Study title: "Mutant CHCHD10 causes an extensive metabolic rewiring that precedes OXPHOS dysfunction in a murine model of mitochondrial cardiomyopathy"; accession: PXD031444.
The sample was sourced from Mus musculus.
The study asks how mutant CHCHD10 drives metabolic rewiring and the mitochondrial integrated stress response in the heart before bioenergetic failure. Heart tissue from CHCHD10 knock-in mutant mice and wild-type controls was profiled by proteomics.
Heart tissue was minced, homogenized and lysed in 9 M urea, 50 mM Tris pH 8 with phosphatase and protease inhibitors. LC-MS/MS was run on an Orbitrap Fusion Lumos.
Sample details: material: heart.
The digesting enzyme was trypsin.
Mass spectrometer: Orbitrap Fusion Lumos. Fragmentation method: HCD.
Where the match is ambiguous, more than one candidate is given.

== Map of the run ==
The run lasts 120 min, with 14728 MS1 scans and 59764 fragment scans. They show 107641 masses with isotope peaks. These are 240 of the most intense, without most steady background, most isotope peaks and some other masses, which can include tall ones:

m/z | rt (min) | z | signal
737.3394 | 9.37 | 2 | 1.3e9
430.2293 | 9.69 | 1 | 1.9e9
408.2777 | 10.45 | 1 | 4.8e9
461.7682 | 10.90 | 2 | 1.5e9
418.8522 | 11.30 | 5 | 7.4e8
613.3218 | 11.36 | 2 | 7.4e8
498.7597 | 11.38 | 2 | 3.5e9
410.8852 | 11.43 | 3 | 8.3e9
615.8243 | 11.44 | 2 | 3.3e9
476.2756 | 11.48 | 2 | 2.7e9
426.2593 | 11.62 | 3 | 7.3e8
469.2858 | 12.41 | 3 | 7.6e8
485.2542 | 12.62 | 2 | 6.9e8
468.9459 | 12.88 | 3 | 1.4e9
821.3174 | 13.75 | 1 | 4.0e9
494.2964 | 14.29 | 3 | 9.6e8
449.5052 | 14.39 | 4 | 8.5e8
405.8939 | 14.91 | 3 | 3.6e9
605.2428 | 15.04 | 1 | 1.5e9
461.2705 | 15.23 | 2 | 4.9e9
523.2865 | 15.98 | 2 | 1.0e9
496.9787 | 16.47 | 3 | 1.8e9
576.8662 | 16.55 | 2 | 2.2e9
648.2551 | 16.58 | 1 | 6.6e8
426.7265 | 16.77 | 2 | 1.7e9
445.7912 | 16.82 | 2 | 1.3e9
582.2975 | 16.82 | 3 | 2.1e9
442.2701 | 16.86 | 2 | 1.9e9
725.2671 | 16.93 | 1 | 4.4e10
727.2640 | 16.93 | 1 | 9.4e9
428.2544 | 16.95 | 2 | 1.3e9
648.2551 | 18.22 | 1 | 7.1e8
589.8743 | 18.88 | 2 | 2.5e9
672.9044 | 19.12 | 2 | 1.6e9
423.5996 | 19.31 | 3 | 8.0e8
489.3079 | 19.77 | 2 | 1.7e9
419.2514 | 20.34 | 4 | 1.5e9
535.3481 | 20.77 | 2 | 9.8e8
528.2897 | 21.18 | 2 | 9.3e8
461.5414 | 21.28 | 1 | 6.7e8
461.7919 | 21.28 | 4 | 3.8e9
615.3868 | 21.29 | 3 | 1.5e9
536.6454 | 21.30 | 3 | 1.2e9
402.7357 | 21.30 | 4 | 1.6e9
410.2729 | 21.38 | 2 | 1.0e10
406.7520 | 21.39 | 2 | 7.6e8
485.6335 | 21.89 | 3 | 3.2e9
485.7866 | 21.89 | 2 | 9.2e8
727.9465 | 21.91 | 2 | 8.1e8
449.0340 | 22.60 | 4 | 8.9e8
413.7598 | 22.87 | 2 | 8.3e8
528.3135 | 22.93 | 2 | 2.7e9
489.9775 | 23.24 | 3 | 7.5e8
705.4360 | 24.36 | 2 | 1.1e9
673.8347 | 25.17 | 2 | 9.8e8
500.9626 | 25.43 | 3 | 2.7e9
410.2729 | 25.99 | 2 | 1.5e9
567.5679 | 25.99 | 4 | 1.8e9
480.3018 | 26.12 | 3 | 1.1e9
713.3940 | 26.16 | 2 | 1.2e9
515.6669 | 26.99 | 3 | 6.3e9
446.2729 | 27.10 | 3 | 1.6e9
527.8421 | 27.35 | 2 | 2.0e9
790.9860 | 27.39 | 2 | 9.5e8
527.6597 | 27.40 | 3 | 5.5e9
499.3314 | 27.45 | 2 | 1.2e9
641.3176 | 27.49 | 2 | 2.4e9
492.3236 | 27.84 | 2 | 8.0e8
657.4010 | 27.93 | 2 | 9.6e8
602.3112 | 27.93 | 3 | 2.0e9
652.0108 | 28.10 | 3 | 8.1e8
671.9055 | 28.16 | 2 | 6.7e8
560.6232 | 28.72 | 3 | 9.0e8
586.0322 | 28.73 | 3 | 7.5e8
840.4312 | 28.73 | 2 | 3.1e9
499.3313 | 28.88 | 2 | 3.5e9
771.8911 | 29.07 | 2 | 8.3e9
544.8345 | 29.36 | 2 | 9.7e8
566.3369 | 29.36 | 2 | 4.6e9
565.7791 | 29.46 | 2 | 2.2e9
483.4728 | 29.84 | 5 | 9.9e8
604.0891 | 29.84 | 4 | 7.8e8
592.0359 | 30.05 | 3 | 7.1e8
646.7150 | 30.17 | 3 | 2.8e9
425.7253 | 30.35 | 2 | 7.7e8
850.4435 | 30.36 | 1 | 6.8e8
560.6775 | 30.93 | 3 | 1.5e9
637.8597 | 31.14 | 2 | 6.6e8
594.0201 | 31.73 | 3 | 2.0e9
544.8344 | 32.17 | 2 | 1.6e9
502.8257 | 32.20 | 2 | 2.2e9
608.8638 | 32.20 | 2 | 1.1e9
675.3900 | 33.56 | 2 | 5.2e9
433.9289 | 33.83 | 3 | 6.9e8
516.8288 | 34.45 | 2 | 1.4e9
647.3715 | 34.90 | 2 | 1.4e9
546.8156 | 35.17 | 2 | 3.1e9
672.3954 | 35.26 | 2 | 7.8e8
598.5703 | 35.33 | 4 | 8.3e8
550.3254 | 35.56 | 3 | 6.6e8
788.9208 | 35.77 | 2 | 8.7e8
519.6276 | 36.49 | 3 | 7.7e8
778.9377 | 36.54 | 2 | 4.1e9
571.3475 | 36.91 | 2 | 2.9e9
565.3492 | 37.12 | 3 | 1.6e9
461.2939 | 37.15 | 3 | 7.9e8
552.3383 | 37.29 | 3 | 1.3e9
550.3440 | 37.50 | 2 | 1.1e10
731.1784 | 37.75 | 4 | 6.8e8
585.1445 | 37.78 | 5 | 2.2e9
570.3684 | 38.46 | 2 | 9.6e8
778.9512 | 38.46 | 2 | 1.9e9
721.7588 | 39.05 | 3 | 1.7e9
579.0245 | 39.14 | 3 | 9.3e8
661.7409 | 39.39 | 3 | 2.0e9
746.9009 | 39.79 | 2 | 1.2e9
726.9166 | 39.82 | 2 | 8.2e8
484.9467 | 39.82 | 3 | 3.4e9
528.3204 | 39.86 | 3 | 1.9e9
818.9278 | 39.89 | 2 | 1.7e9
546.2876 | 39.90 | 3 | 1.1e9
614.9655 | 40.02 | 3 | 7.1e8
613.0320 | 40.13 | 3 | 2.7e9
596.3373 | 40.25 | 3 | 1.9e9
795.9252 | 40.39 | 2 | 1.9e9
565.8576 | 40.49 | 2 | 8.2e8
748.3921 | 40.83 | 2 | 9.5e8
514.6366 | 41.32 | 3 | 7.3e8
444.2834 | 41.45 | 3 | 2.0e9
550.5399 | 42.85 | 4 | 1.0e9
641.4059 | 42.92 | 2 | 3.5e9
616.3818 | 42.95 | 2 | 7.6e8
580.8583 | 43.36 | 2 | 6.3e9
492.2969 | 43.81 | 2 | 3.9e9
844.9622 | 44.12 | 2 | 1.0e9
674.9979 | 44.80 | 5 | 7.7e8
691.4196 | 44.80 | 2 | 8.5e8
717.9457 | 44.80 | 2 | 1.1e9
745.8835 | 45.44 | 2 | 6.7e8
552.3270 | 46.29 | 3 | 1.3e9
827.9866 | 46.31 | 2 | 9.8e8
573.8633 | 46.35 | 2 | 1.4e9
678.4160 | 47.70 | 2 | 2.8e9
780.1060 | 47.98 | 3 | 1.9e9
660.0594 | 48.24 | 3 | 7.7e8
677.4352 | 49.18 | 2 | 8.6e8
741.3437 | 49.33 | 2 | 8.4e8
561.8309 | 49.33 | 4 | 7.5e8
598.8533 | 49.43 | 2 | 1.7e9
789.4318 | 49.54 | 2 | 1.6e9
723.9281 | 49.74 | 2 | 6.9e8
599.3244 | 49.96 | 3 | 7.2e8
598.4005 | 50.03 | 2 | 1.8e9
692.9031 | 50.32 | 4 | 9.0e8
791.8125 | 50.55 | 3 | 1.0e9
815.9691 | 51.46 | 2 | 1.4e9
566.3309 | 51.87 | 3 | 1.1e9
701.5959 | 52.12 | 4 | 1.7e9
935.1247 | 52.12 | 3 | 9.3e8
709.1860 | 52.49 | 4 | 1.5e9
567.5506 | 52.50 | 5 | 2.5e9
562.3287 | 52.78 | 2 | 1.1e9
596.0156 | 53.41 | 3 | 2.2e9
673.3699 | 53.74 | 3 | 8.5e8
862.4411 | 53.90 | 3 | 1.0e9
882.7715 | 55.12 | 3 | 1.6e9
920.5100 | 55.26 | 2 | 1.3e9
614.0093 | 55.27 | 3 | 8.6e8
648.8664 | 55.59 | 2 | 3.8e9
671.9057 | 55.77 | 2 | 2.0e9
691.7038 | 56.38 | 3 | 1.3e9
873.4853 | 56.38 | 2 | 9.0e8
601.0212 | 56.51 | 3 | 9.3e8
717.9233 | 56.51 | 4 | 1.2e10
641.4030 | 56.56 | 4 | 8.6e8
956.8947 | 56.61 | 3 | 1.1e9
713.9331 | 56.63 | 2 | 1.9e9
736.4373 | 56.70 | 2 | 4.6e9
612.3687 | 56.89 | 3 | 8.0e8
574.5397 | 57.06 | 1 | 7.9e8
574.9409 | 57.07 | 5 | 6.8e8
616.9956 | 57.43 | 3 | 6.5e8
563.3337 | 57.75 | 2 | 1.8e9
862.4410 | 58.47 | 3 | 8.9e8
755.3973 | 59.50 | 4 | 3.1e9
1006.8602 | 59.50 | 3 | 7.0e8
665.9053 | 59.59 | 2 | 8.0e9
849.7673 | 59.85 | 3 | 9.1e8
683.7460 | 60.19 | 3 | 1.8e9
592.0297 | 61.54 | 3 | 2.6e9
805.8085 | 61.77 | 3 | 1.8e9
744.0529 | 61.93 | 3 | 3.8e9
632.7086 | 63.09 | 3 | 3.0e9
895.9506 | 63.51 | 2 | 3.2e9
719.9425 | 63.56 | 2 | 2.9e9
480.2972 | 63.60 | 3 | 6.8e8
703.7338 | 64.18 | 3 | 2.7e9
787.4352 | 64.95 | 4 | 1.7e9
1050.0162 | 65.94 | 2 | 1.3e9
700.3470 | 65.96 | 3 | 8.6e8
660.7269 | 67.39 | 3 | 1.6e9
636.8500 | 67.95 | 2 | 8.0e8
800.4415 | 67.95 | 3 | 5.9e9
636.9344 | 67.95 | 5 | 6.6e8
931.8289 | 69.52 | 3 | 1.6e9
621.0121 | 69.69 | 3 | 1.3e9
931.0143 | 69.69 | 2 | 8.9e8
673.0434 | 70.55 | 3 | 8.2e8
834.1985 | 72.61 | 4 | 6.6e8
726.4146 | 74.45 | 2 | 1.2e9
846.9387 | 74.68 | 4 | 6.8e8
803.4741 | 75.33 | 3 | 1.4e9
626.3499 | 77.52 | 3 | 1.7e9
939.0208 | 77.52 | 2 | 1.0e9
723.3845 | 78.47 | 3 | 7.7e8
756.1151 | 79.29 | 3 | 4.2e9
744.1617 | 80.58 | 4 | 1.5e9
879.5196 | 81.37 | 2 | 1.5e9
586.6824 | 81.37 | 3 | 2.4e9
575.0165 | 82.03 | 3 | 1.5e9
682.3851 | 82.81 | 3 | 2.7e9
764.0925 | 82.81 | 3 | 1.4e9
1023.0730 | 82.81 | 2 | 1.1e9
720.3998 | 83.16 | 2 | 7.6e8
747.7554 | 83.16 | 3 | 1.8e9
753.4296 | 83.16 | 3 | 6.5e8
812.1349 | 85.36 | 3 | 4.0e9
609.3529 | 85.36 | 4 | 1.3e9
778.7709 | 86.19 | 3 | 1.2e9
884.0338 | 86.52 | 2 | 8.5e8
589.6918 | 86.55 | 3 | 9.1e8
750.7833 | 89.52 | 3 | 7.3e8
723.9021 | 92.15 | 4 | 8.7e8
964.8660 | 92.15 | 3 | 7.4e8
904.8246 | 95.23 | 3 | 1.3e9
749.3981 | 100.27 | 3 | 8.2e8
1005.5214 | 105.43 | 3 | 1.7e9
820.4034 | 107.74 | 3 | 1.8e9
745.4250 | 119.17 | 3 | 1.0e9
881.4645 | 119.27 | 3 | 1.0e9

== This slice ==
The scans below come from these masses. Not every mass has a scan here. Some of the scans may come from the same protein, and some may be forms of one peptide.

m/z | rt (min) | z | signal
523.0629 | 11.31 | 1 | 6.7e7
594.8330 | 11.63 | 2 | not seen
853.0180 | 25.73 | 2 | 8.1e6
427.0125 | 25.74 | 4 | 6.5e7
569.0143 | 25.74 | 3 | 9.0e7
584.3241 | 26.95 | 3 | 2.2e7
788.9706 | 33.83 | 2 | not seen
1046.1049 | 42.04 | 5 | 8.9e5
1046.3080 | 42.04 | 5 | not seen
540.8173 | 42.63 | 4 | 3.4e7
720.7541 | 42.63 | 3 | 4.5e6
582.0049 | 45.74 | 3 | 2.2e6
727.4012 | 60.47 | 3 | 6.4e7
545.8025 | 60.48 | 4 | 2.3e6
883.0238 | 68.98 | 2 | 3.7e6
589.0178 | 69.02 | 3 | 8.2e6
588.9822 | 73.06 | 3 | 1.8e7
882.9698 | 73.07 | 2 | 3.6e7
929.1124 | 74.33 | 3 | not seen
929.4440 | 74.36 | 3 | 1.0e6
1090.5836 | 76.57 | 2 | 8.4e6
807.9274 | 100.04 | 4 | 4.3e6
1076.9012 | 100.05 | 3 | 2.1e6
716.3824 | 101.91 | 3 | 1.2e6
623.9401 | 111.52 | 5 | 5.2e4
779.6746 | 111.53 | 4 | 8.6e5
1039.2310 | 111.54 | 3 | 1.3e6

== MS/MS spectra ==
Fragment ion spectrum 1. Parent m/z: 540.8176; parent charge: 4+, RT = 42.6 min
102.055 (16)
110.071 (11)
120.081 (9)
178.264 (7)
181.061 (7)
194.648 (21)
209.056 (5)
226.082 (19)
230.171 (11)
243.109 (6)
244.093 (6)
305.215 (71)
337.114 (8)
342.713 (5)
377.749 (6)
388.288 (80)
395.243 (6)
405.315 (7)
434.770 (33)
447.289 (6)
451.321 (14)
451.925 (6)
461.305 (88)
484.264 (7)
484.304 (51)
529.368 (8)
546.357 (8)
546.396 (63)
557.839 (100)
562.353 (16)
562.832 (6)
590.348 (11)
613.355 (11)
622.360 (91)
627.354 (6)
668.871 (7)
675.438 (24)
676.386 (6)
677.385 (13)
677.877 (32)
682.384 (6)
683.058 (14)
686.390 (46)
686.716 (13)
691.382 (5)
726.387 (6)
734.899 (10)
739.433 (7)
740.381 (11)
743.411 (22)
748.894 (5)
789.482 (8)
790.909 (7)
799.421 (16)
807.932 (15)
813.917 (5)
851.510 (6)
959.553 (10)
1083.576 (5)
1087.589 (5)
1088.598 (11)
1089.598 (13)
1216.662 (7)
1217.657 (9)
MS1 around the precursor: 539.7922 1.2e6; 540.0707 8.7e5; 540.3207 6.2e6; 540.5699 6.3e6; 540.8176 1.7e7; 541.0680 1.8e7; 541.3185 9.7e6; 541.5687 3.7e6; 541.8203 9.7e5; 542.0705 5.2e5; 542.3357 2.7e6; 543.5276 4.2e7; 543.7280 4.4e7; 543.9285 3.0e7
Explained peaks:
ion	m/z
y1	451.321
y3²⁺	377.749
y4²⁺	434.770
y5²⁺	484.304
y6²⁺	557.839
y7²⁺	622.360
y8²⁺	686.390
y9²⁺	743.411
y10²⁺	807.932
y11³⁺	683.058
b2	546.396
b3	675.438
b4	789.482
b4²⁺	395.243
y4-NH3	851.510
y7-H2O²⁺	613.355
y8-H2O²⁺	677.385
y8-NH3²⁺	677.877
y9-NH3²⁺	734.899
y10-NH3²⁺	799.421
b2-NH3	529.368
int EN-H2O	226.082
int NQ	243.109
int EN	244.093
int K[TMTpro]E	562.353
E immonium	102.055
F immonium	120.081
cleaved tag	305.215
Putative peptide: LK[TMTpro]ENQEFVNFRK[TMTpro]
P(correct): 99%
Alternative assignments: nothing close

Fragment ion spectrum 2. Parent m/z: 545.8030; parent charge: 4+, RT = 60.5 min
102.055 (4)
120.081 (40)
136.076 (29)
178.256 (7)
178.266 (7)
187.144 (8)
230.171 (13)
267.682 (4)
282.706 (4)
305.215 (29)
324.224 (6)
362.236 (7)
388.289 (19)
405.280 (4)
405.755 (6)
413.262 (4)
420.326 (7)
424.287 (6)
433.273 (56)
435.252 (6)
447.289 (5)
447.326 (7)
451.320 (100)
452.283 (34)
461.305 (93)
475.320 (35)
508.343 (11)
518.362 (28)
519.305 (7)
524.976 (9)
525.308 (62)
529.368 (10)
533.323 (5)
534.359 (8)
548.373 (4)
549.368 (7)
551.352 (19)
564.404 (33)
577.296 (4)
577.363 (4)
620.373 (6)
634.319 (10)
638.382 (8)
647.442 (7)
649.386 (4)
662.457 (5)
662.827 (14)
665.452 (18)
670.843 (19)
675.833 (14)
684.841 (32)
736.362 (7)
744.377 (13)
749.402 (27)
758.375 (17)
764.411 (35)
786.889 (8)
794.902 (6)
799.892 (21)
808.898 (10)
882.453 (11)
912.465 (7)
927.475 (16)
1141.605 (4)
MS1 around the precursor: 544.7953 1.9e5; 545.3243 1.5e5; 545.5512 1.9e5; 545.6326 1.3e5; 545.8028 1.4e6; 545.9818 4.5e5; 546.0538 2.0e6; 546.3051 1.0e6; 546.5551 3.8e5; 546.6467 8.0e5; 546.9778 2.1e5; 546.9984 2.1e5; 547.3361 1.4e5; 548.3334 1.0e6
Explained peaks:
ion	m/z
y1	451.320
y2	564.404
y2²⁺	282.706
y3	665.452
b1	452.283
b2	551.352
b3	638.382
b5	882.453
b7²⁺	577.296
b8²⁺	634.319
b9²⁺	684.841
b10²⁺	758.375
b11²⁺	808.898
y3-H2O	647.442
y3-H2O²⁺	324.224
b3-H2O	620.373
b9-H2O²⁺	675.833
b11-H2O²⁺	799.892
a1	424.287
E immonium	102.055
F immonium	120.081
cleaved tag	305.215
Putative peptide: [TMTpro]-FVSEDDRNTFTLK[TMTpro]
P(correct): 99%
Alternative assignments: nothing close

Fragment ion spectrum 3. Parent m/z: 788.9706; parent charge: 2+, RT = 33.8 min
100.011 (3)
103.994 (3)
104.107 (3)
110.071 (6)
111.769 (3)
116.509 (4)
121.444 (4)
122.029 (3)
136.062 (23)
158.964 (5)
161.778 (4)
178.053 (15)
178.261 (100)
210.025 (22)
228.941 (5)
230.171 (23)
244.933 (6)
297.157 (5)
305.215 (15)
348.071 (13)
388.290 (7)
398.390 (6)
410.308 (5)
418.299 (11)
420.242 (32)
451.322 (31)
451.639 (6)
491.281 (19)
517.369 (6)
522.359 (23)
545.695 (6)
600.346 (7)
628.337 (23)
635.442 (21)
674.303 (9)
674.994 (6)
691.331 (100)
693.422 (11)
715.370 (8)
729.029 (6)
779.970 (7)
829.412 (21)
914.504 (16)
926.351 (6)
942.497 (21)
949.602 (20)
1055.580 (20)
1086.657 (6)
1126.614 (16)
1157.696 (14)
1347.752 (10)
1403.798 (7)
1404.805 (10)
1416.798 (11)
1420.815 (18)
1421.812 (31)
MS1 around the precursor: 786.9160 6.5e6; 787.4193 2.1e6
Explained peaks:
ion	m/z
y1	451.322
y2	522.359
y3	635.442
y6	949.602
y7	1086.657
y8	1157.696
b1	420.242
b2	491.281
b3	628.337
b4	715.370
b5	829.412
b6	942.497
b7	1055.580
b8	1126.614
a3	600.346
a6	914.504
prec-H2O²⁺	779.970
H immonium	110.071
cleaved tag	305.215
Putative peptide: [TMTpro]-DAHSNLLAK[TMTpro]
P(correct): 99%
Alternative assignments: nothing close

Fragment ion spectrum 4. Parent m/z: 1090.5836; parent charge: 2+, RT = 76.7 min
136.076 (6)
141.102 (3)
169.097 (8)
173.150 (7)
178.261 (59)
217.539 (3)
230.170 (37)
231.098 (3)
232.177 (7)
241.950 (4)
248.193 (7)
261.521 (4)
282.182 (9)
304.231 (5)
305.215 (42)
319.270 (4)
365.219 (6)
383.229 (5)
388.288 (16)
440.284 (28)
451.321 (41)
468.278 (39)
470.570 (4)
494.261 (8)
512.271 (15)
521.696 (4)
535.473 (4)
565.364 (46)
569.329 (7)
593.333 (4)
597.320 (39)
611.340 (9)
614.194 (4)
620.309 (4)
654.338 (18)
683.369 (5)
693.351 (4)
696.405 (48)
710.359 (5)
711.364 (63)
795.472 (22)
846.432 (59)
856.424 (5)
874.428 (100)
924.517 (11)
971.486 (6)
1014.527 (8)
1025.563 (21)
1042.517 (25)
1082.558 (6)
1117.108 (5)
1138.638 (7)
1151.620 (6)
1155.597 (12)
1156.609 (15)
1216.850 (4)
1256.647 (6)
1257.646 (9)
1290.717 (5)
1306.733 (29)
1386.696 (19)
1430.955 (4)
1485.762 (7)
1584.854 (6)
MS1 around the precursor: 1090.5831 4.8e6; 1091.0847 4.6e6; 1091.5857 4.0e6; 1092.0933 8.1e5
Explained peaks:
ion	m/z
y1	451.321
y2	565.364
y3	696.405
y4	795.472
y5	924.517
y6	1025.563
y7	1138.638
y9	1306.733
b1	468.278
b2	597.320
b3	654.338
b4	711.364
b5	874.428
b6	971.486
b7	1042.517
b8	1155.597
b9	1256.647
b4-H2O	693.351
b5-H2O	856.424
a1	440.284
a2	569.329
a4	683.369
a5	846.432
a7	1014.527
int PA-CO	141.102
int PA	169.097
int TE	231.098
int PAL	282.182
int PALT	383.229
int PALTE	512.271
int PALTEV	611.340
Y immonium	136.076
cleaved tag	305.215
b8 isotope	1156.609
b9 isotope	1257.646
Putative peptide: [TMTpro]-YEGGYPALTEVMNK[TMTpro]
P(correct): 99%
Alternative assignments: nothing close

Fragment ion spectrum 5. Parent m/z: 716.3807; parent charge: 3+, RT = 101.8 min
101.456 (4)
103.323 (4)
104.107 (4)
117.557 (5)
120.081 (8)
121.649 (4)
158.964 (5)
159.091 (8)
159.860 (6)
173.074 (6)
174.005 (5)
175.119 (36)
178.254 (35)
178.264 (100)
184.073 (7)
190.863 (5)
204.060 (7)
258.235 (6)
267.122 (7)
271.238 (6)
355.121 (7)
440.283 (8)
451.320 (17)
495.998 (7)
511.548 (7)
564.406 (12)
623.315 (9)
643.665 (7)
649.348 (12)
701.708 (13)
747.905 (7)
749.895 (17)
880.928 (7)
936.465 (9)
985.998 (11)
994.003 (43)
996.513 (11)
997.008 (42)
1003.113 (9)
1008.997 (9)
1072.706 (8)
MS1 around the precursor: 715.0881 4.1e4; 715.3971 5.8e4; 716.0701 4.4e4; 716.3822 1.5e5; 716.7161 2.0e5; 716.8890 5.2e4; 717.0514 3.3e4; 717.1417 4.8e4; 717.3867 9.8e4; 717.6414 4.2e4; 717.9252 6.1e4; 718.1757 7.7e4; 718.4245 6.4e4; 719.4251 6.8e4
Explained peaks: none made
Putative peptide: unknown

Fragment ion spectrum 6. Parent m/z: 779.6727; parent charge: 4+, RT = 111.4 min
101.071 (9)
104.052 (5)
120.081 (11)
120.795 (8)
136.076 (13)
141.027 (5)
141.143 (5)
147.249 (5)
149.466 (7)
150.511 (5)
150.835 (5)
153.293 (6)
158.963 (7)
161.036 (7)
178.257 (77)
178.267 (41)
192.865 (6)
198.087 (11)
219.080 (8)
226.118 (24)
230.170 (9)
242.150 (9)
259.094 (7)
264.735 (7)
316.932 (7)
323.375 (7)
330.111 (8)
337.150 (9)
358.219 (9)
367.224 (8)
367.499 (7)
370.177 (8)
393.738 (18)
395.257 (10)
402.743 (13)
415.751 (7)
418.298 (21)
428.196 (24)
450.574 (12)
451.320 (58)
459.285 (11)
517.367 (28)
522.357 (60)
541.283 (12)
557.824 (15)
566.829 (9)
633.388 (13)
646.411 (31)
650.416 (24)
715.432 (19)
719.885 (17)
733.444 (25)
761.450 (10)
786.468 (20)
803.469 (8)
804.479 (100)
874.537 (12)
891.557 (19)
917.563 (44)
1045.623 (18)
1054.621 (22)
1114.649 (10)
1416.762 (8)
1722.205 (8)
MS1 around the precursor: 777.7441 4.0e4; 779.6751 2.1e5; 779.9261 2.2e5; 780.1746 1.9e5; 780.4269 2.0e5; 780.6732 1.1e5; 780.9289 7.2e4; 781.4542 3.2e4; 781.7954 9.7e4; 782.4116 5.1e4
Explained peaks:
ion	m/z
y1	451.320
y2	522.357
y3	650.416
y5	891.557
y6	1054.621
b1	418.298
b2	517.367
b3	646.411
b4	733.444
b5	804.479
b6	917.563
b7	1045.623
y3-NH3	633.388
y4-NH3	761.450
y5-NH3	874.537
b4-H2O	715.432
b5-H2O	786.468
b8-H2O	1114.649
int SM	219.080
int PQ	226.118
int IQ	242.150
int EE	259.094
int PQMA	428.196
int PQMAL	541.283
Q immonium	101.071
M immonium	104.052
Y immonium	136.076
Putative peptide: [TMTpro]-LVESAIQSMEEPQMALYLQQAK[TMTpro]
P(correct): 99%
Alternative assignments: nothing close

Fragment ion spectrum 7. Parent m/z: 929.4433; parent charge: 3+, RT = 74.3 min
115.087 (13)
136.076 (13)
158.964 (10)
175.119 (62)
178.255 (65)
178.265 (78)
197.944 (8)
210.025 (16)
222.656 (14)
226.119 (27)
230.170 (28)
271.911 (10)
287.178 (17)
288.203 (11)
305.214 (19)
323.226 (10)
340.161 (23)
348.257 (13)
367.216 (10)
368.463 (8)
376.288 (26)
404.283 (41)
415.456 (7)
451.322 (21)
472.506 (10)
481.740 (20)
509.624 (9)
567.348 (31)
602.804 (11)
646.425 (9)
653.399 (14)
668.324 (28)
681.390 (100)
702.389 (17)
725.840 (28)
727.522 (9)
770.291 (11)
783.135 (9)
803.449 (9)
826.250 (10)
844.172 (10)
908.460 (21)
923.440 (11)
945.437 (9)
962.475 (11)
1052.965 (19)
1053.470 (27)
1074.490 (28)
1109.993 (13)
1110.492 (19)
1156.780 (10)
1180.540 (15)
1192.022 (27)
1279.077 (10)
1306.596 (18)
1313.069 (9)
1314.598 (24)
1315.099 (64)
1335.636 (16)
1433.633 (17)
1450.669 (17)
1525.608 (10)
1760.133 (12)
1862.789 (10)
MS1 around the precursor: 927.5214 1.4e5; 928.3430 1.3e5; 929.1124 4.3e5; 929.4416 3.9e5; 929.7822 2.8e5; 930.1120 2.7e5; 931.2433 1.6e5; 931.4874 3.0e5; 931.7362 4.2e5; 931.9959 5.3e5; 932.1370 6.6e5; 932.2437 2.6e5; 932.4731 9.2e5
Explained peaks:
ion	m/z
y1	175.119
y2	288.203
y3²⁺	222.656
y4²⁺	287.178
y5	702.389
y7	962.475
y7²⁺	481.740
y9²⁺	602.804
y10²⁺	668.324
y11²⁺	725.840
y17²⁺	1052.965
y18²⁺	1109.993
b1	404.283
b2	567.348
b3	681.390
b10	1450.669
y7-NH3	945.437
y8-NH3	1074.490
y15-NH3	1862.789
a1	376.288
a3	653.399
prec-NH3³⁺	923.440
int PQ	226.119
int NPQ	340.161
Y immonium	136.076
cleaved tag	305.214
y17²⁺ isotope	1053.470
y18²⁺ isotope	1110.492
Putative peptide: [TMTpro]-VYNPQNAEDDMIEMEEERLR at M+1
P(correct): 99%
Alternative assignments: nothing close

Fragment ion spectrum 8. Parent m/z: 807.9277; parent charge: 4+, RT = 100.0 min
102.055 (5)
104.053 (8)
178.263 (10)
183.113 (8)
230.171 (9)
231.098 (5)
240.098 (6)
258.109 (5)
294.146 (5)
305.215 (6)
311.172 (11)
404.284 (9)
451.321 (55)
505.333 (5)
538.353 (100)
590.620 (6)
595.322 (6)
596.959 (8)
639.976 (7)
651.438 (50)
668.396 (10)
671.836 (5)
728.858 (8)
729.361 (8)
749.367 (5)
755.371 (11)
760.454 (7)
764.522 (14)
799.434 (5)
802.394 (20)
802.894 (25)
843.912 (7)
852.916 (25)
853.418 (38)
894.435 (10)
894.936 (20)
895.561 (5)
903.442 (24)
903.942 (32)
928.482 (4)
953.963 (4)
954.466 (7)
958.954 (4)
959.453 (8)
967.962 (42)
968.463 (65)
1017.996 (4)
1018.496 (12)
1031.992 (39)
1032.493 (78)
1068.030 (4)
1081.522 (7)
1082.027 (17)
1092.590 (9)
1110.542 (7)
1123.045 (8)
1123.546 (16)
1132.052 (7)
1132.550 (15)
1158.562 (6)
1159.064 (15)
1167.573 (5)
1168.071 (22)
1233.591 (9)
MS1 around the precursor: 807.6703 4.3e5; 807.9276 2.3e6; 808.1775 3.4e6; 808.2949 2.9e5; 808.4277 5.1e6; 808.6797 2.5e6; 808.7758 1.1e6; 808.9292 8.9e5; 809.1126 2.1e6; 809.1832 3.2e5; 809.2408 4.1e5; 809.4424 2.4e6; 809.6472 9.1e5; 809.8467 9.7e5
Explained peaks:
ion	m/z
y1	451.321
y2	538.353
y3	651.438
y4	764.522
y5	895.561
b1	404.284
b2	505.333
b3	668.396
b4	799.434
b5	928.482
b8²⁺	671.836
b9²⁺	728.858
b10²⁺	802.394
b11²⁺	852.916
b12²⁺	903.442
b13²⁺	967.962
b14²⁺	1031.992
b15²⁺	1081.522
b16²⁺	1132.052
b17²⁺	1167.573
b11-H2O²⁺	843.912
b12-H2O²⁺	894.435
b12-NH3²⁺	894.936
b13-H2O²⁺	958.954
b13-NH3²⁺	959.453
b16-H2O²⁺	1123.045
b16-NH3²⁺	1123.546
b17-H2O²⁺	1158.562
b17-NH3²⁺	1159.064
int TE	231.098
int EQ-H2O	240.098
int EQ	258.109
E immonium	102.055
M immonium	104.053
cleaved tag	305.215
b9²⁺ isotope	729.361
b10²⁺ isotope	802.894
b11²⁺ isotope	853.418
b12²⁺ isotope	903.942
b13²⁺ isotope	968.463
b14²⁺ isotope	1032.493
b15²⁺ isotope	1082.027
b16²⁺ isotope	1132.550
Putative peptide: [TMTpro]-VTYMEEERNFTTEQVTAMLLSK[TMTpro]
P(correct): 99%
Alternative assignments: nothing close

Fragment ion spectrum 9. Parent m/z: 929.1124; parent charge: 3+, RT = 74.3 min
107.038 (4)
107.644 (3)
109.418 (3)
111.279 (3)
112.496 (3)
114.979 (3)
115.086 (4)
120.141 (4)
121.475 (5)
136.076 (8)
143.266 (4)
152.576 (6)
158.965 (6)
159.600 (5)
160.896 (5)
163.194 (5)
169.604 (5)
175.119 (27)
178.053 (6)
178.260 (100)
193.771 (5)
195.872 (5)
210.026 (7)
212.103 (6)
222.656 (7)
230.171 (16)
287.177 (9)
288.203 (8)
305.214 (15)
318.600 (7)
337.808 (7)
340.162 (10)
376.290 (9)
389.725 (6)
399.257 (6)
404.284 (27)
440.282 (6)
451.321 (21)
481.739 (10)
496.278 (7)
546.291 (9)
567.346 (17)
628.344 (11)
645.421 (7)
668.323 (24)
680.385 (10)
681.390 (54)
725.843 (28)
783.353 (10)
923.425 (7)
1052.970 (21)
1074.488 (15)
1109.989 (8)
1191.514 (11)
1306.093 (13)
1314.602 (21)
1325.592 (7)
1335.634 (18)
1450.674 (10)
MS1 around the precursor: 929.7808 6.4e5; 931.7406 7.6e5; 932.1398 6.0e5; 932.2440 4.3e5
Explained peaks:
ion	m/z
y1	175.119
y2	288.203
y3²⁺	222.656
y4²⁺	287.177
y7²⁺	481.739
y10²⁺	668.323
y11²⁺	725.843
y12²⁺	783.353
y17²⁺	1052.970
y18²⁺	1109.989
y19²⁺	1191.514
b1	404.284
b2	567.346
b3	681.390
b10	1450.674
b19²⁺	1306.093
y8-NH3	1074.488
a1	376.290
prec-NH3³⁺	923.425
int NP	212.103
int NPQ	340.162
Y immonium	136.076
cleaved tag	305.214
Putative peptide: [TMTpro]-VYNPQNAEDDMIEMEEERLR
P(correct): 99%
Alternative assignments: nothing close

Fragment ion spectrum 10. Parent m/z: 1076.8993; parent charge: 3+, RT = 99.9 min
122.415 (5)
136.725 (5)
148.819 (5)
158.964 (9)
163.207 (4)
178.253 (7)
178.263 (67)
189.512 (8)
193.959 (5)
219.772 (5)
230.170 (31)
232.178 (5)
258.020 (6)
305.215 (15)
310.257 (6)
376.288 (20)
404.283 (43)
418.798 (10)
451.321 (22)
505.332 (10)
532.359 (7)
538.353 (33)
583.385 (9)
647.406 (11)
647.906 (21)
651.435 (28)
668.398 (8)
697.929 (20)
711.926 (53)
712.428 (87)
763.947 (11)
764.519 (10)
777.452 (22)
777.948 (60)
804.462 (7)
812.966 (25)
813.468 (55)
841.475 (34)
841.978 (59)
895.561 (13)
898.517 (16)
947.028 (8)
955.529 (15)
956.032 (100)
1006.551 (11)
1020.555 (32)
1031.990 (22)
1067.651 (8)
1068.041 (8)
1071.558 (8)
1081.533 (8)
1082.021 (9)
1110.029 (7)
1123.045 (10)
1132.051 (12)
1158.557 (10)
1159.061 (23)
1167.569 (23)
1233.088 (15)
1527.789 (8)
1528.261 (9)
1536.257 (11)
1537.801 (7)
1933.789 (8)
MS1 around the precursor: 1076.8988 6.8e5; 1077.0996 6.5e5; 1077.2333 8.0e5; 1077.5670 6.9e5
The same neutral mass as scan 8, at another charge and at about the same time. Shared peaks include that scan's b15²⁺, b16²⁺, b17²⁺, y1, y2, y3, y4 and y5.
Explained peaks:
ion	m/z
y1	451.321
y2	538.353
y3	651.435
y4	764.519
y5	895.561
y7	1067.651
y12²⁺	813.468
b1	404.283
b2	505.332
b3	668.398
b14²⁺	1031.990
b15²⁺	1081.533
b16²⁺	1132.051
b17²⁺	1167.569
b18²⁺	1233.088
y12-H2O²⁺	804.462
b16-H2O²⁺	1123.045
b17-H2O²⁺	1158.557
b17-NH3²⁺	1159.061
a1	376.288
cleaved tag	305.215
Putative peptide: [TMTpro]-VTYMEEERNFTTEQVTAMLLSK[TMTpro]
P(correct): 99%
Alternative assignments: nothing close

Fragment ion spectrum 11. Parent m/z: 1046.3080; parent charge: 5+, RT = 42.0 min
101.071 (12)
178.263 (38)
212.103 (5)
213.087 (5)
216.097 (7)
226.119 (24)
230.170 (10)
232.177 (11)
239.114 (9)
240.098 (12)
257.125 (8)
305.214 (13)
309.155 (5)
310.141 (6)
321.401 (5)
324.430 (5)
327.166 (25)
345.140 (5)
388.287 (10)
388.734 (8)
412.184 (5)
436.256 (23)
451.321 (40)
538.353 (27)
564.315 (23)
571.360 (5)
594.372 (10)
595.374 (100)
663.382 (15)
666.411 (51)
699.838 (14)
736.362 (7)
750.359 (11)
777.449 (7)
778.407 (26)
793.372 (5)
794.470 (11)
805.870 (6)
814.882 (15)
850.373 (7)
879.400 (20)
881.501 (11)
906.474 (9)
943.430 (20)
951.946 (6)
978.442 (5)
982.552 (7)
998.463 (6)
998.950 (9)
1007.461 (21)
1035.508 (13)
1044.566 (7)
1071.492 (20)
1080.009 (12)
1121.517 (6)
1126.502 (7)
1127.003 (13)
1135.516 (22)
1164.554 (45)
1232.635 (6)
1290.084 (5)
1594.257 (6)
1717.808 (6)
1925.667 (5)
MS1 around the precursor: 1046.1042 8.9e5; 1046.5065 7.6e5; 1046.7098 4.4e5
Explained peaks:
ion	m/z
y1	451.321
y2	538.353
y3	595.374
y4	666.411
y5	794.470
y6	881.501
y7	982.552
b1	436.256
b2	564.315
b3	663.382
b4	778.407
b5	906.474
b6	1035.508
b7	1164.554
b9²⁺	699.838
b10²⁺	750.359
b11²⁺	814.882
b12²⁺	879.400
b13²⁺	943.430
b14²⁺	1007.461
b15²⁺	1071.492
b16²⁺	1135.516
y5-NH3	777.449
y5-H2O²⁺	388.734
b11-H2O²⁺	805.870
b14-H2O²⁺	998.463
b14-NH3²⁺	998.950
b16-NH3²⁺	1127.003
b19-NH3²⁺	1290.084
int SQ	216.097
int QP	226.119
int HT	239.114
int QQ	257.125
int PQT-H2O	309.155
int PQT	327.166
int PAEN	412.184
Q immonium	101.071
cleaved tag	305.214
Putative peptide: [TMTpro]-MQVDQEEPHTEEQQQQPQTPAENK[TMTpro]AESEEMETSQAGSK[TMTpro] at M+1
P(correct): 95%
Alternative assignments: nothing close

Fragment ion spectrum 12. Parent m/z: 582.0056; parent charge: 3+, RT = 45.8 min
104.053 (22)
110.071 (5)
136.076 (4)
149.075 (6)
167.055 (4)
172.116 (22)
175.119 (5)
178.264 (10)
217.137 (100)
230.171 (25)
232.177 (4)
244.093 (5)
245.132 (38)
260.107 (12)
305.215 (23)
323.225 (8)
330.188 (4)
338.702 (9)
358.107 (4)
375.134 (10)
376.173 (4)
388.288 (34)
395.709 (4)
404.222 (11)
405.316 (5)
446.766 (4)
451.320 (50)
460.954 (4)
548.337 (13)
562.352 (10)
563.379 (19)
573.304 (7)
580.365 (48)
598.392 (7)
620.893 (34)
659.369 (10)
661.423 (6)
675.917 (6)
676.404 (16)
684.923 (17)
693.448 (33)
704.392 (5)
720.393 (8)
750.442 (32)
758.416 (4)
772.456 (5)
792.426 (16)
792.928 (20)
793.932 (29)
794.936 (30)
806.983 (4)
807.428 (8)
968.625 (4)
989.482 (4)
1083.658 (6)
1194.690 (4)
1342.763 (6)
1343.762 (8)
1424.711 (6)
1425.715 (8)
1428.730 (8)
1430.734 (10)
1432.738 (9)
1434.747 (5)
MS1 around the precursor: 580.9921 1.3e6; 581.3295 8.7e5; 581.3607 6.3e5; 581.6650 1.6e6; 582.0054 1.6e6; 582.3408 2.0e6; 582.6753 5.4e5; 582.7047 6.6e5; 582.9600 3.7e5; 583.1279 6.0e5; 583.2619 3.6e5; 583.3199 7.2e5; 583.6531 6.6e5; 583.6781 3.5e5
Explained peaks:
ion	m/z
y1	451.320
y2	580.365
y3	693.448
y4²⁺	563.379
y5²⁺	620.893
y6²⁺	684.923
y7²⁺	750.442
y8²⁺	806.983
b2	245.132
b3	376.173
y2-H2O	562.352
y6-H2O²⁺	675.917
y6-NH3²⁺	676.404
a2	217.137
int QD	244.093
int MQ	260.107
int MQD	375.134
int DK[TMTpro]	548.337
int DK[TMTpro]L	661.423
M immonium	104.053
cleaved tag	305.215
Putative peptide: MIMQDK[TMTpro]LEK[TMTpro]
P(correct): 99%
Alternative assignments: nothing close

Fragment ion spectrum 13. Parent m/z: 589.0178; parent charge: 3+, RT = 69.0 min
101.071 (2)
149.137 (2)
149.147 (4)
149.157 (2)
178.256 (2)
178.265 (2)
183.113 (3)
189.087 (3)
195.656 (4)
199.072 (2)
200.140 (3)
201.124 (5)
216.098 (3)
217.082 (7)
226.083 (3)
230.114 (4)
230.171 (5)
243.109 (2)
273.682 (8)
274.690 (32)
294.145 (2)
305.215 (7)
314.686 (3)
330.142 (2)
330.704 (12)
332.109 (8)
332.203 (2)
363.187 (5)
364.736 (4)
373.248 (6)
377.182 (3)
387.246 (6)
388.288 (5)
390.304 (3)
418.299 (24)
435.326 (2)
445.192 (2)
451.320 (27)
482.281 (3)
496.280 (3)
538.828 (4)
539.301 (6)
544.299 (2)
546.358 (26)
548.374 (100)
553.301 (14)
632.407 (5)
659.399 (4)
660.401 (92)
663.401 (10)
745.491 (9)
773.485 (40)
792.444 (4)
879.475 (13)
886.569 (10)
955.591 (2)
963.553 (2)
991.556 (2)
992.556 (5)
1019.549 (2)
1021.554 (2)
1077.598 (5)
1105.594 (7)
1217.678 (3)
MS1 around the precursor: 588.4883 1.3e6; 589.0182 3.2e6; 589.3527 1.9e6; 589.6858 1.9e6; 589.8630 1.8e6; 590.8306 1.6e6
Explained peaks:
ion	m/z
y1	451.320
y2	548.374
y2²⁺	274.690
y3	663.401
y3²⁺	332.203
y4	792.444
y5	879.475
y6	992.556
b1	418.299
b2	546.358
b3	660.401
b4	773.485
b5	886.569
b8	1217.678
b6-H2O	955.591
a1	390.304
a3	632.407
a4	745.491
int LS-H2O	183.113
int SE-CO	189.087
int SE-H2O	199.072
int LS	201.124
int SE	217.082
int QN	243.109
int SED	332.109
int LSED	445.192
Q immonium	101.071
cleaved tag	305.215
Putative peptide: [TMTpro]-IQNILSEDPK[TMTpro]
P(correct): 99%
Alternative assignments: nothing close

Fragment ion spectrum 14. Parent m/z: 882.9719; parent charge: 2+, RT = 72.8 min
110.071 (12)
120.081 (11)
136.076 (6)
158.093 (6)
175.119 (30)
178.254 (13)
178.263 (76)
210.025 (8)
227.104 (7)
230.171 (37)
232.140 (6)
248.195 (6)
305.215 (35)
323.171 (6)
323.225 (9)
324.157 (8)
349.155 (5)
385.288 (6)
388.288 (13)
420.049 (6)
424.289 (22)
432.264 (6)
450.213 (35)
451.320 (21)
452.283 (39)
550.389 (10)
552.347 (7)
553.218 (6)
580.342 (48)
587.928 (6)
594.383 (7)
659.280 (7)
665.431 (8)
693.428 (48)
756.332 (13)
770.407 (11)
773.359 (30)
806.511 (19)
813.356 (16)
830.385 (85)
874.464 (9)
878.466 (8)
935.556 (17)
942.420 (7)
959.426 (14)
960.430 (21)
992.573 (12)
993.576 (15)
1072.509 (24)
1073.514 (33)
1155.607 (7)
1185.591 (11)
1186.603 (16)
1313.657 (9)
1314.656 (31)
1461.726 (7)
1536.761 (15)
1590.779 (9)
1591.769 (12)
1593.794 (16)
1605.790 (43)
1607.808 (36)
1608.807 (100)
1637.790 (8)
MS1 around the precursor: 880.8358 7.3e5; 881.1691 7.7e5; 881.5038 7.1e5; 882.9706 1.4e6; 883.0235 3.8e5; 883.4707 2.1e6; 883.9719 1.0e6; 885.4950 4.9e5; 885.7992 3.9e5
Explained peaks:
ion	m/z
y1	175.119
y2	232.140
y4	450.213
y7	773.359
y8	830.385
y9	959.426
y10	1072.509
y11	1185.591
y12	1313.657
b1	452.283
b2	580.342
b3	693.428
b4	806.511
b5	935.556
b6	992.573
y1-NH3	158.093
y6-NH3	659.280
y7-NH3	756.332
y8-NH3	813.356
a1	424.289
a2	552.347
a3	665.431
prec-NH3²⁺	874.464
int PE	227.104
int PPE	324.157
F immonium	120.081
cleaved tag	305.215
b6 isotope	993.576
y11 isotope	1186.603
Putative peptide: [TMTpro]-FQILEGPPESMGR
P(correct): 99%
Alternative assignments: nothing close

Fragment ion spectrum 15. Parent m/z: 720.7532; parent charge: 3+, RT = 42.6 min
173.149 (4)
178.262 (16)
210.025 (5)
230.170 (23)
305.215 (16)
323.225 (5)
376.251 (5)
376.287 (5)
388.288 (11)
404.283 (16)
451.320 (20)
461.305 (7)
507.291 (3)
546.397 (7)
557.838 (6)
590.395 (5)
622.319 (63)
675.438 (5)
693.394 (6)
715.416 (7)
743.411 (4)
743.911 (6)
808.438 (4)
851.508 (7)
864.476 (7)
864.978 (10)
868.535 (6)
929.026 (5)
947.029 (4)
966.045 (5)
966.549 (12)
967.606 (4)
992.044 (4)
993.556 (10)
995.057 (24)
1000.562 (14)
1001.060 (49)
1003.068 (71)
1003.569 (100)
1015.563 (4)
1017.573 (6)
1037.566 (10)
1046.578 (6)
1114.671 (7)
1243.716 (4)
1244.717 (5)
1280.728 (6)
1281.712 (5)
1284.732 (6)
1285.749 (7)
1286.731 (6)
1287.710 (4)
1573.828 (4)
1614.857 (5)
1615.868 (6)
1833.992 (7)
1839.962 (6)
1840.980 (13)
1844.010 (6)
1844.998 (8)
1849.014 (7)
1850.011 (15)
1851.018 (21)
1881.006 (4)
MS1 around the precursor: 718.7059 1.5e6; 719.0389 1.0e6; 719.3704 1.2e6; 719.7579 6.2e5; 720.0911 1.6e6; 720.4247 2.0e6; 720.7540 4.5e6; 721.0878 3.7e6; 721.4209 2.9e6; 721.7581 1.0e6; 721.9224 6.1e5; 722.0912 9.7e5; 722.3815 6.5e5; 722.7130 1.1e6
The same neutral mass as scan 1, at another charge and at about the same time. The peaks in common include that scan's b2, b3, y1, y6²⁺ and y9²⁺.
Explained peaks:
ion	m/z
y1	451.320
y4	868.535
y5	967.606
y6	1114.671
y6²⁺	557.838
y7	1243.716
y9²⁺	743.411
y10	1614.857
b2	546.397
b3	675.438
b6	1046.578
y2-NH3	590.395
y4-NH3	851.508
y11-NH3²⁺	1015.563
cleaved tag	305.215
y9²⁺ isotope	743.911
y7 isotope	1244.717
y10 isotope	1615.868
Putative peptide: LK[TMTpro]ENQEFVNFRK[TMTpro]
P(correct): 90%
Alternative assignments: nothing close

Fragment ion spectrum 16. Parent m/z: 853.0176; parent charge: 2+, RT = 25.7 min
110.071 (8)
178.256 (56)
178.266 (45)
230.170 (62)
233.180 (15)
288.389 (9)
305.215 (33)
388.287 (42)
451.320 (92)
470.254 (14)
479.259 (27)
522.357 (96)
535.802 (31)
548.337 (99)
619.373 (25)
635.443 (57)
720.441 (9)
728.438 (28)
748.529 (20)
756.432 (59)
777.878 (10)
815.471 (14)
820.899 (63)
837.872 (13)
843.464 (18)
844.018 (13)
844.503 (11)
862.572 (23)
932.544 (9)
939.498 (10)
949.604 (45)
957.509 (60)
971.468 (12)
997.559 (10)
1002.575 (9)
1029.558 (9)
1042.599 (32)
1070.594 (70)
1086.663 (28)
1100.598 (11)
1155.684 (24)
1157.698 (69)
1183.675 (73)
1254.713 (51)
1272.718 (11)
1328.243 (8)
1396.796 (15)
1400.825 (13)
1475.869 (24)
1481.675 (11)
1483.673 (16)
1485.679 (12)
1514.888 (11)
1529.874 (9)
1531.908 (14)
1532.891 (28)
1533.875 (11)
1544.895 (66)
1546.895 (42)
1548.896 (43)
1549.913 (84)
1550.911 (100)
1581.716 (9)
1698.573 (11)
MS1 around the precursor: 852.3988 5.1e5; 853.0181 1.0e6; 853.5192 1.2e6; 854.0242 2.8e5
Relative to scan 3, this peptide measures about 128.09 Da heavier. Recurring here: that scan's y1, y2, y3, y6, y7 and y8. Moved by the same mass: scan 3's b1 to 548.337 (b2 here), b2 to 619.373 (b3 here), b3 to 756.432 (b4 here), b4 to 843.464 (b5 here), b5 to 957.509 (b6 here).
Explained peaks:
ion	m/z
y1	451.320
y2	522.357
y3	635.443
y4	748.529
y5	862.572
y6	949.604
y7	1086.663
y8	1157.698
y9	1272.718
b2	548.337
b3	619.373
b4	756.432
b5	843.464
b6	957.509
b6²⁺	479.259
b7	1070.594
b7²⁺	535.802
b8	1183.675
b9	1254.713
b6-H2O	939.498
b6-H2O²⁺	470.254
a4	728.438
a5	815.471
a7	1042.599
a8	1155.684
prec-H2O²⁺	844.018
prec-NH3²⁺	844.503
H immonium	110.071
cleaved tag	305.215
Putative peptide: K[TMTpro]DAHSNLLAK[TMTpro]
P(correct): 90%
Alternative assignments: [TMTpro]-KDAHSNLLAK[TMTpro], 5%
The site of the modification is ambiguous.

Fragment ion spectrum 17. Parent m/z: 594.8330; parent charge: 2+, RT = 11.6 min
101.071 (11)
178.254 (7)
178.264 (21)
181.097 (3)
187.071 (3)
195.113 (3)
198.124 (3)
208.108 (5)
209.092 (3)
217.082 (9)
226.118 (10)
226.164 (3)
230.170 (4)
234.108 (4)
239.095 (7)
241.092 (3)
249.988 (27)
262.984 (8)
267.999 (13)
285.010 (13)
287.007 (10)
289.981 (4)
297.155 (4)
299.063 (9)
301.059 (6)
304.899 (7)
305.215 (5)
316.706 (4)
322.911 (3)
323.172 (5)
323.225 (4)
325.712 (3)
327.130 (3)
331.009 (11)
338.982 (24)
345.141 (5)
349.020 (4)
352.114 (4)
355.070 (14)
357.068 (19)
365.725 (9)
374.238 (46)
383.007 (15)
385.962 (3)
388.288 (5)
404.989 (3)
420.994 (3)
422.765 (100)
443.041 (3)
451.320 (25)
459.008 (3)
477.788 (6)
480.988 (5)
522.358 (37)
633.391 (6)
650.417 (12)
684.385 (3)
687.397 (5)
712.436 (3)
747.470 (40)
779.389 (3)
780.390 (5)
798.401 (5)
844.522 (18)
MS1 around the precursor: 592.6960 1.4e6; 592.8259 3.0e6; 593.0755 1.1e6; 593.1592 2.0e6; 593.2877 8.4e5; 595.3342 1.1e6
Explained peaks:
ion	m/z
y1	451.320
y2	522.358
y3	650.417
y4	747.470
y4²⁺	374.238
y5	844.522
y5²⁺	422.765
b2	217.082
b3	345.141
y3-NH3	633.391
y4-NH3²⁺	365.725
b3-H2O	327.130
int PP	195.113
int QP-CO	198.124
int QP	226.118
int PQA	297.155
int QPP	323.172
Q immonium	101.071
cleaved tag	305.215
Putative peptide: TDQPPQAK[TMTpro]
P(correct): 99%
Alternative assignments: nothing close

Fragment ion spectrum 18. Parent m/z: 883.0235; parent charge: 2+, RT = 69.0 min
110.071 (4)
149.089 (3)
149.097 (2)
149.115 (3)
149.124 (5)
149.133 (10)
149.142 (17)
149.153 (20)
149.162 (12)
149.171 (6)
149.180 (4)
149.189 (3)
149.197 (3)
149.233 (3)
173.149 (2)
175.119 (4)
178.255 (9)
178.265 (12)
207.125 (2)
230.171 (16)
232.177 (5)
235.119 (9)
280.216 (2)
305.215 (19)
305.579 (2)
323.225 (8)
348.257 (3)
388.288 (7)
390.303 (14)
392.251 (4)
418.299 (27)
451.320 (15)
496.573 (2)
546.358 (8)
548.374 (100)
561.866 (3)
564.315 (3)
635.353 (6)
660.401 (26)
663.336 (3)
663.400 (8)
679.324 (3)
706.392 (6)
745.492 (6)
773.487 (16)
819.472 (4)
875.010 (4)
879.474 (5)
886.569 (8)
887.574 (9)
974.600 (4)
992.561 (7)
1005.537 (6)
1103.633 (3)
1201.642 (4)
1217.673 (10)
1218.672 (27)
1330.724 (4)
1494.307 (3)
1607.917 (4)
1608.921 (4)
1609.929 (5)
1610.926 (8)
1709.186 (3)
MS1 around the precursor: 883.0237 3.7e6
Same neutral mass as scan 13, at another charge and at about the same time. Recurring here: that scan's b4, b5, b8, y1, y2, y3, y5 and y6.
Explained peaks:
ion	m/z
y1	451.320
y2	548.374
y3	663.400
y5	879.474
y6	992.561
b1	418.299
b2	546.358
b3	660.401
b4	773.487
b5	886.569
b8	1217.673
y9-NH3	1330.724
a1	390.303
a4	745.492
cleaved tag	305.215
Putative peptide: [TMTpro]-IQNILSEDPK[TMTpro]
P(correct): 99%
Alternative assignments: nothing close

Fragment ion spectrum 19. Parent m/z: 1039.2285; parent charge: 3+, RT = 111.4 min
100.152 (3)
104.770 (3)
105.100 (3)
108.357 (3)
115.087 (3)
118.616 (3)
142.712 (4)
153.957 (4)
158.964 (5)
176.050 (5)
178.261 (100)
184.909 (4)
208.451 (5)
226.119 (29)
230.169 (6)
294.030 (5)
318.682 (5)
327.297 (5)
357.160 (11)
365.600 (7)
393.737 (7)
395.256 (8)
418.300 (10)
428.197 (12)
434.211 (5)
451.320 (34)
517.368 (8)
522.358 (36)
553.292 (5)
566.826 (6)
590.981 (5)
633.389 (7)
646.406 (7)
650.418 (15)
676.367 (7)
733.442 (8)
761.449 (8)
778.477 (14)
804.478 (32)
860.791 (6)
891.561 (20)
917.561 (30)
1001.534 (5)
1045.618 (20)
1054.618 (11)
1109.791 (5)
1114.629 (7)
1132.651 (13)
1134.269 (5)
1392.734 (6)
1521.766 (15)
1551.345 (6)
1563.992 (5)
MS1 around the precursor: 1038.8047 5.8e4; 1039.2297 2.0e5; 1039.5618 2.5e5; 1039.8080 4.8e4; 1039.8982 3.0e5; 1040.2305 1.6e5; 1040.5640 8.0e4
Same neutral mass as scan 6, in a different charge state and at about the same time. Recurring here: scan 6's b5, b6, b7, y1, y2, y3, y5 and y6.
Explained peaks:
ion	m/z
y1	451.320
y2	522.358
y3	650.418
y4	778.477
y5	891.561
y6	1054.618
b1	418.300
b2	517.368
b3	646.406
b4	733.442
b5	804.478
b6	917.561
b7	1045.618
b8	1132.651
b10	1392.734
b11	1521.766
y3-NH3	633.389
y4-NH3	761.449
b8-H2O	1114.629
int PQ	226.119
int PQM	357.160
int PQMA	428.197
Putative peptide: [TMTpro]-LVESAIQSMEEPQMALYLQQAK[TMTpro]
P(correct): 99%
Alternative assignments: nothing close

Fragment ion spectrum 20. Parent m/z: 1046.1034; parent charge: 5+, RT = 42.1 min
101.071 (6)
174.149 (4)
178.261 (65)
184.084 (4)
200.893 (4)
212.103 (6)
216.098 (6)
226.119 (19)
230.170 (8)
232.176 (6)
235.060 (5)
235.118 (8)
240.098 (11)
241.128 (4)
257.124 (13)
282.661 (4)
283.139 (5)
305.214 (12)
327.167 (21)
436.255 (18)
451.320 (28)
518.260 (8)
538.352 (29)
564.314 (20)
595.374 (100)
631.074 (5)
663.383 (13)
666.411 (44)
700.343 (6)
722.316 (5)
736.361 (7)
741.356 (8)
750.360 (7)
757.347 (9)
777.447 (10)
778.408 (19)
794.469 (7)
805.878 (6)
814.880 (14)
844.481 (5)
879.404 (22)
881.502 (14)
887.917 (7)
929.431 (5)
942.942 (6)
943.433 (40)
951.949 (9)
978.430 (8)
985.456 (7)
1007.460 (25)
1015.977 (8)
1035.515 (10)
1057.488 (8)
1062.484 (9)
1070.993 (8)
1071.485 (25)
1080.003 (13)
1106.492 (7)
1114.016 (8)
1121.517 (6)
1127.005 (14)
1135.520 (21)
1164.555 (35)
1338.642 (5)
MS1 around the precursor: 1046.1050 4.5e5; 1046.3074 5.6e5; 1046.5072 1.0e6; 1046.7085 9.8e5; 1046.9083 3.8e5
Explained peaks:
ion	m/z
y1	451.320
y2	538.352
y3	595.374
y4	666.411
y5	794.469
y6	881.502
b1	436.255
b2	564.314
b3	663.383
b4	778.408
b6	1035.515
b7	1164.555
b10²⁺	750.360
b11²⁺	814.880
b12²⁺	879.404
b13²⁺	943.433
b14²⁺	1007.460
b15²⁺	1071.485
b16²⁺	1135.520
y5-NH3	777.447
b10-H2O²⁺	741.356
b11-H2O²⁺	805.878
b15-H2O²⁺	1062.484
b16-NH3²⁺	1127.005
int SQ	216.098
int QP	226.119
int PH	235.118
int QQ	257.124
int PQT	327.167
int PHTEEQ	722.316
int PAENK[TMTpro]	844.481
Q immonium	101.071
cleaved tag	305.214
Putative peptide: [TMTpro]-MQVDQEEPHTEEQQQQPQTPAENK[TMTpro]AESEEMETSQAGSK[TMTpro]
P(correct): 99%
Alternative assignments: nothing close

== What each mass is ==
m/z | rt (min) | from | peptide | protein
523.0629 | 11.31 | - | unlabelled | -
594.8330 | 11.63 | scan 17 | TDQPPQAK[TMTpro] | Hspa4
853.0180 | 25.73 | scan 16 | K[TMTpro]DAHSNLLAK[TMTpro] (site uncertain) | Nipsnap2
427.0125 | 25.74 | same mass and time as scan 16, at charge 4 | K[TMTpro]DAHSNLLAK[TMTpro] (site uncertain) | Nipsnap2
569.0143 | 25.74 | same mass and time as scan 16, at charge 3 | K[TMTpro]DAHSNLLAK[TMTpro] (site uncertain) | Nipsnap2
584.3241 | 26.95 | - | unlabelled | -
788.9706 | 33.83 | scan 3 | [TMTpro]-DAHSNLLAK[TMTpro] | Nipsnap2
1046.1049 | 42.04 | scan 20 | [TMTpro]-MQVDQEEPHTEEQQQQPQTPAENK[TMTpro]AESEEMETSQAGSK[TMTpro] | Hspa4
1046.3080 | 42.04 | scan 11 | [TMTpro]-MQVDQEEPHTEEQQQQPQTPAENK[TMTpro]AESEEMETSQAGSK[TMTpro] at M+1 | Hspa4
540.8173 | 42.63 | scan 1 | LK[TMTpro]ENQEFVNFRK[TMTpro] | Nipsnap2
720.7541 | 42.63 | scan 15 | LK[TMTpro]ENQEFVNFRK[TMTpro] | Nipsnap2
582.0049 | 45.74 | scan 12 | MIMQDK[TMTpro]LEK[TMTpro] | Hspa4 (or a close relative)
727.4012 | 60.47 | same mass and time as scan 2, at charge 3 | [TMTpro]-FVSEDDRNTFTLK[TMTpro] | Hspa4
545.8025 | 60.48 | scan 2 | [TMTpro]-FVSEDDRNTFTLK[TMTpro] | Hspa4
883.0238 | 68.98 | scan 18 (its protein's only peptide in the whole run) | [TMTpro]-IQNILSEDPK[TMTpro] | Pon1 (rests on one peptide)
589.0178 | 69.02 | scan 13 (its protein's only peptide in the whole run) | [TMTpro]-IQNILSEDPK[TMTpro] | Pon1 (rests on one peptide)
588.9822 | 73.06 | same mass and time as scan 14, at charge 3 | [TMTpro]-FQILEGPPESMGR | Gdi1
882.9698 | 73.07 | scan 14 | [TMTpro]-FQILEGPPESMGR | Gdi1
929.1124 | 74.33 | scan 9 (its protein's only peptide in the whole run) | [TMTpro]-VYNPQNAEDDMIEMEEERLR | Nucb2 (rests on one peptide)
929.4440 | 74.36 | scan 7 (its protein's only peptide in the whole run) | [TMTpro]-VYNPQNAEDDMIEMEEERLR at M+1 | Nucb2 (rests on one peptide)
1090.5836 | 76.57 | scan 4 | [TMTpro]-YEGGYPALTEVMNK[TMTpro] | Nipsnap2
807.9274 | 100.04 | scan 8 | [TMTpro]-VTYMEEERNFTTEQVTAMLLSK[TMTpro] | Hspa4
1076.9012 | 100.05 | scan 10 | [TMTpro]-VTYMEEERNFTTEQVTAMLLSK[TMTpro] | Hspa4
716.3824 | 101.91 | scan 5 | unlabelled | -
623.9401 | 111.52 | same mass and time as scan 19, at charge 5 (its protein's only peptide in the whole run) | [TMTpro]-LVESAIQSMEEPQMALYLQQAK[TMTpro] | Trim54 (rests on one peptide)
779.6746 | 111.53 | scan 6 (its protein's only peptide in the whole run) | [TMTpro]-LVESAIQSMEEPQMALYLQQAK[TMTpro] | Trim54 (rests on one peptide)
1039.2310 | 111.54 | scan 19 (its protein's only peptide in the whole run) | [TMTpro]-LVESAIQSMEEPQMALYLQQAK[TMTpro] | Trim54 (rests on one peptide)

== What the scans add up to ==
- Scans 1, 3, 4, 15 and 16: 4 peptides of Protein NipSnap homolog 2 (Nipsnap2, O55126). These scans cover residues 53-62 and 125-150 of its 281 residues.
- Scans 2, 8, 10, 11, 12, 17 and 20: 5 peptides of Heat shock 70 kDa protein 4 (Hspa4, Q61316). These scans cover residues 103-124, 522-559, 563-570, 605-613 and 640-652 of its 841 residues. 1 of the peptides could also come from a close relative.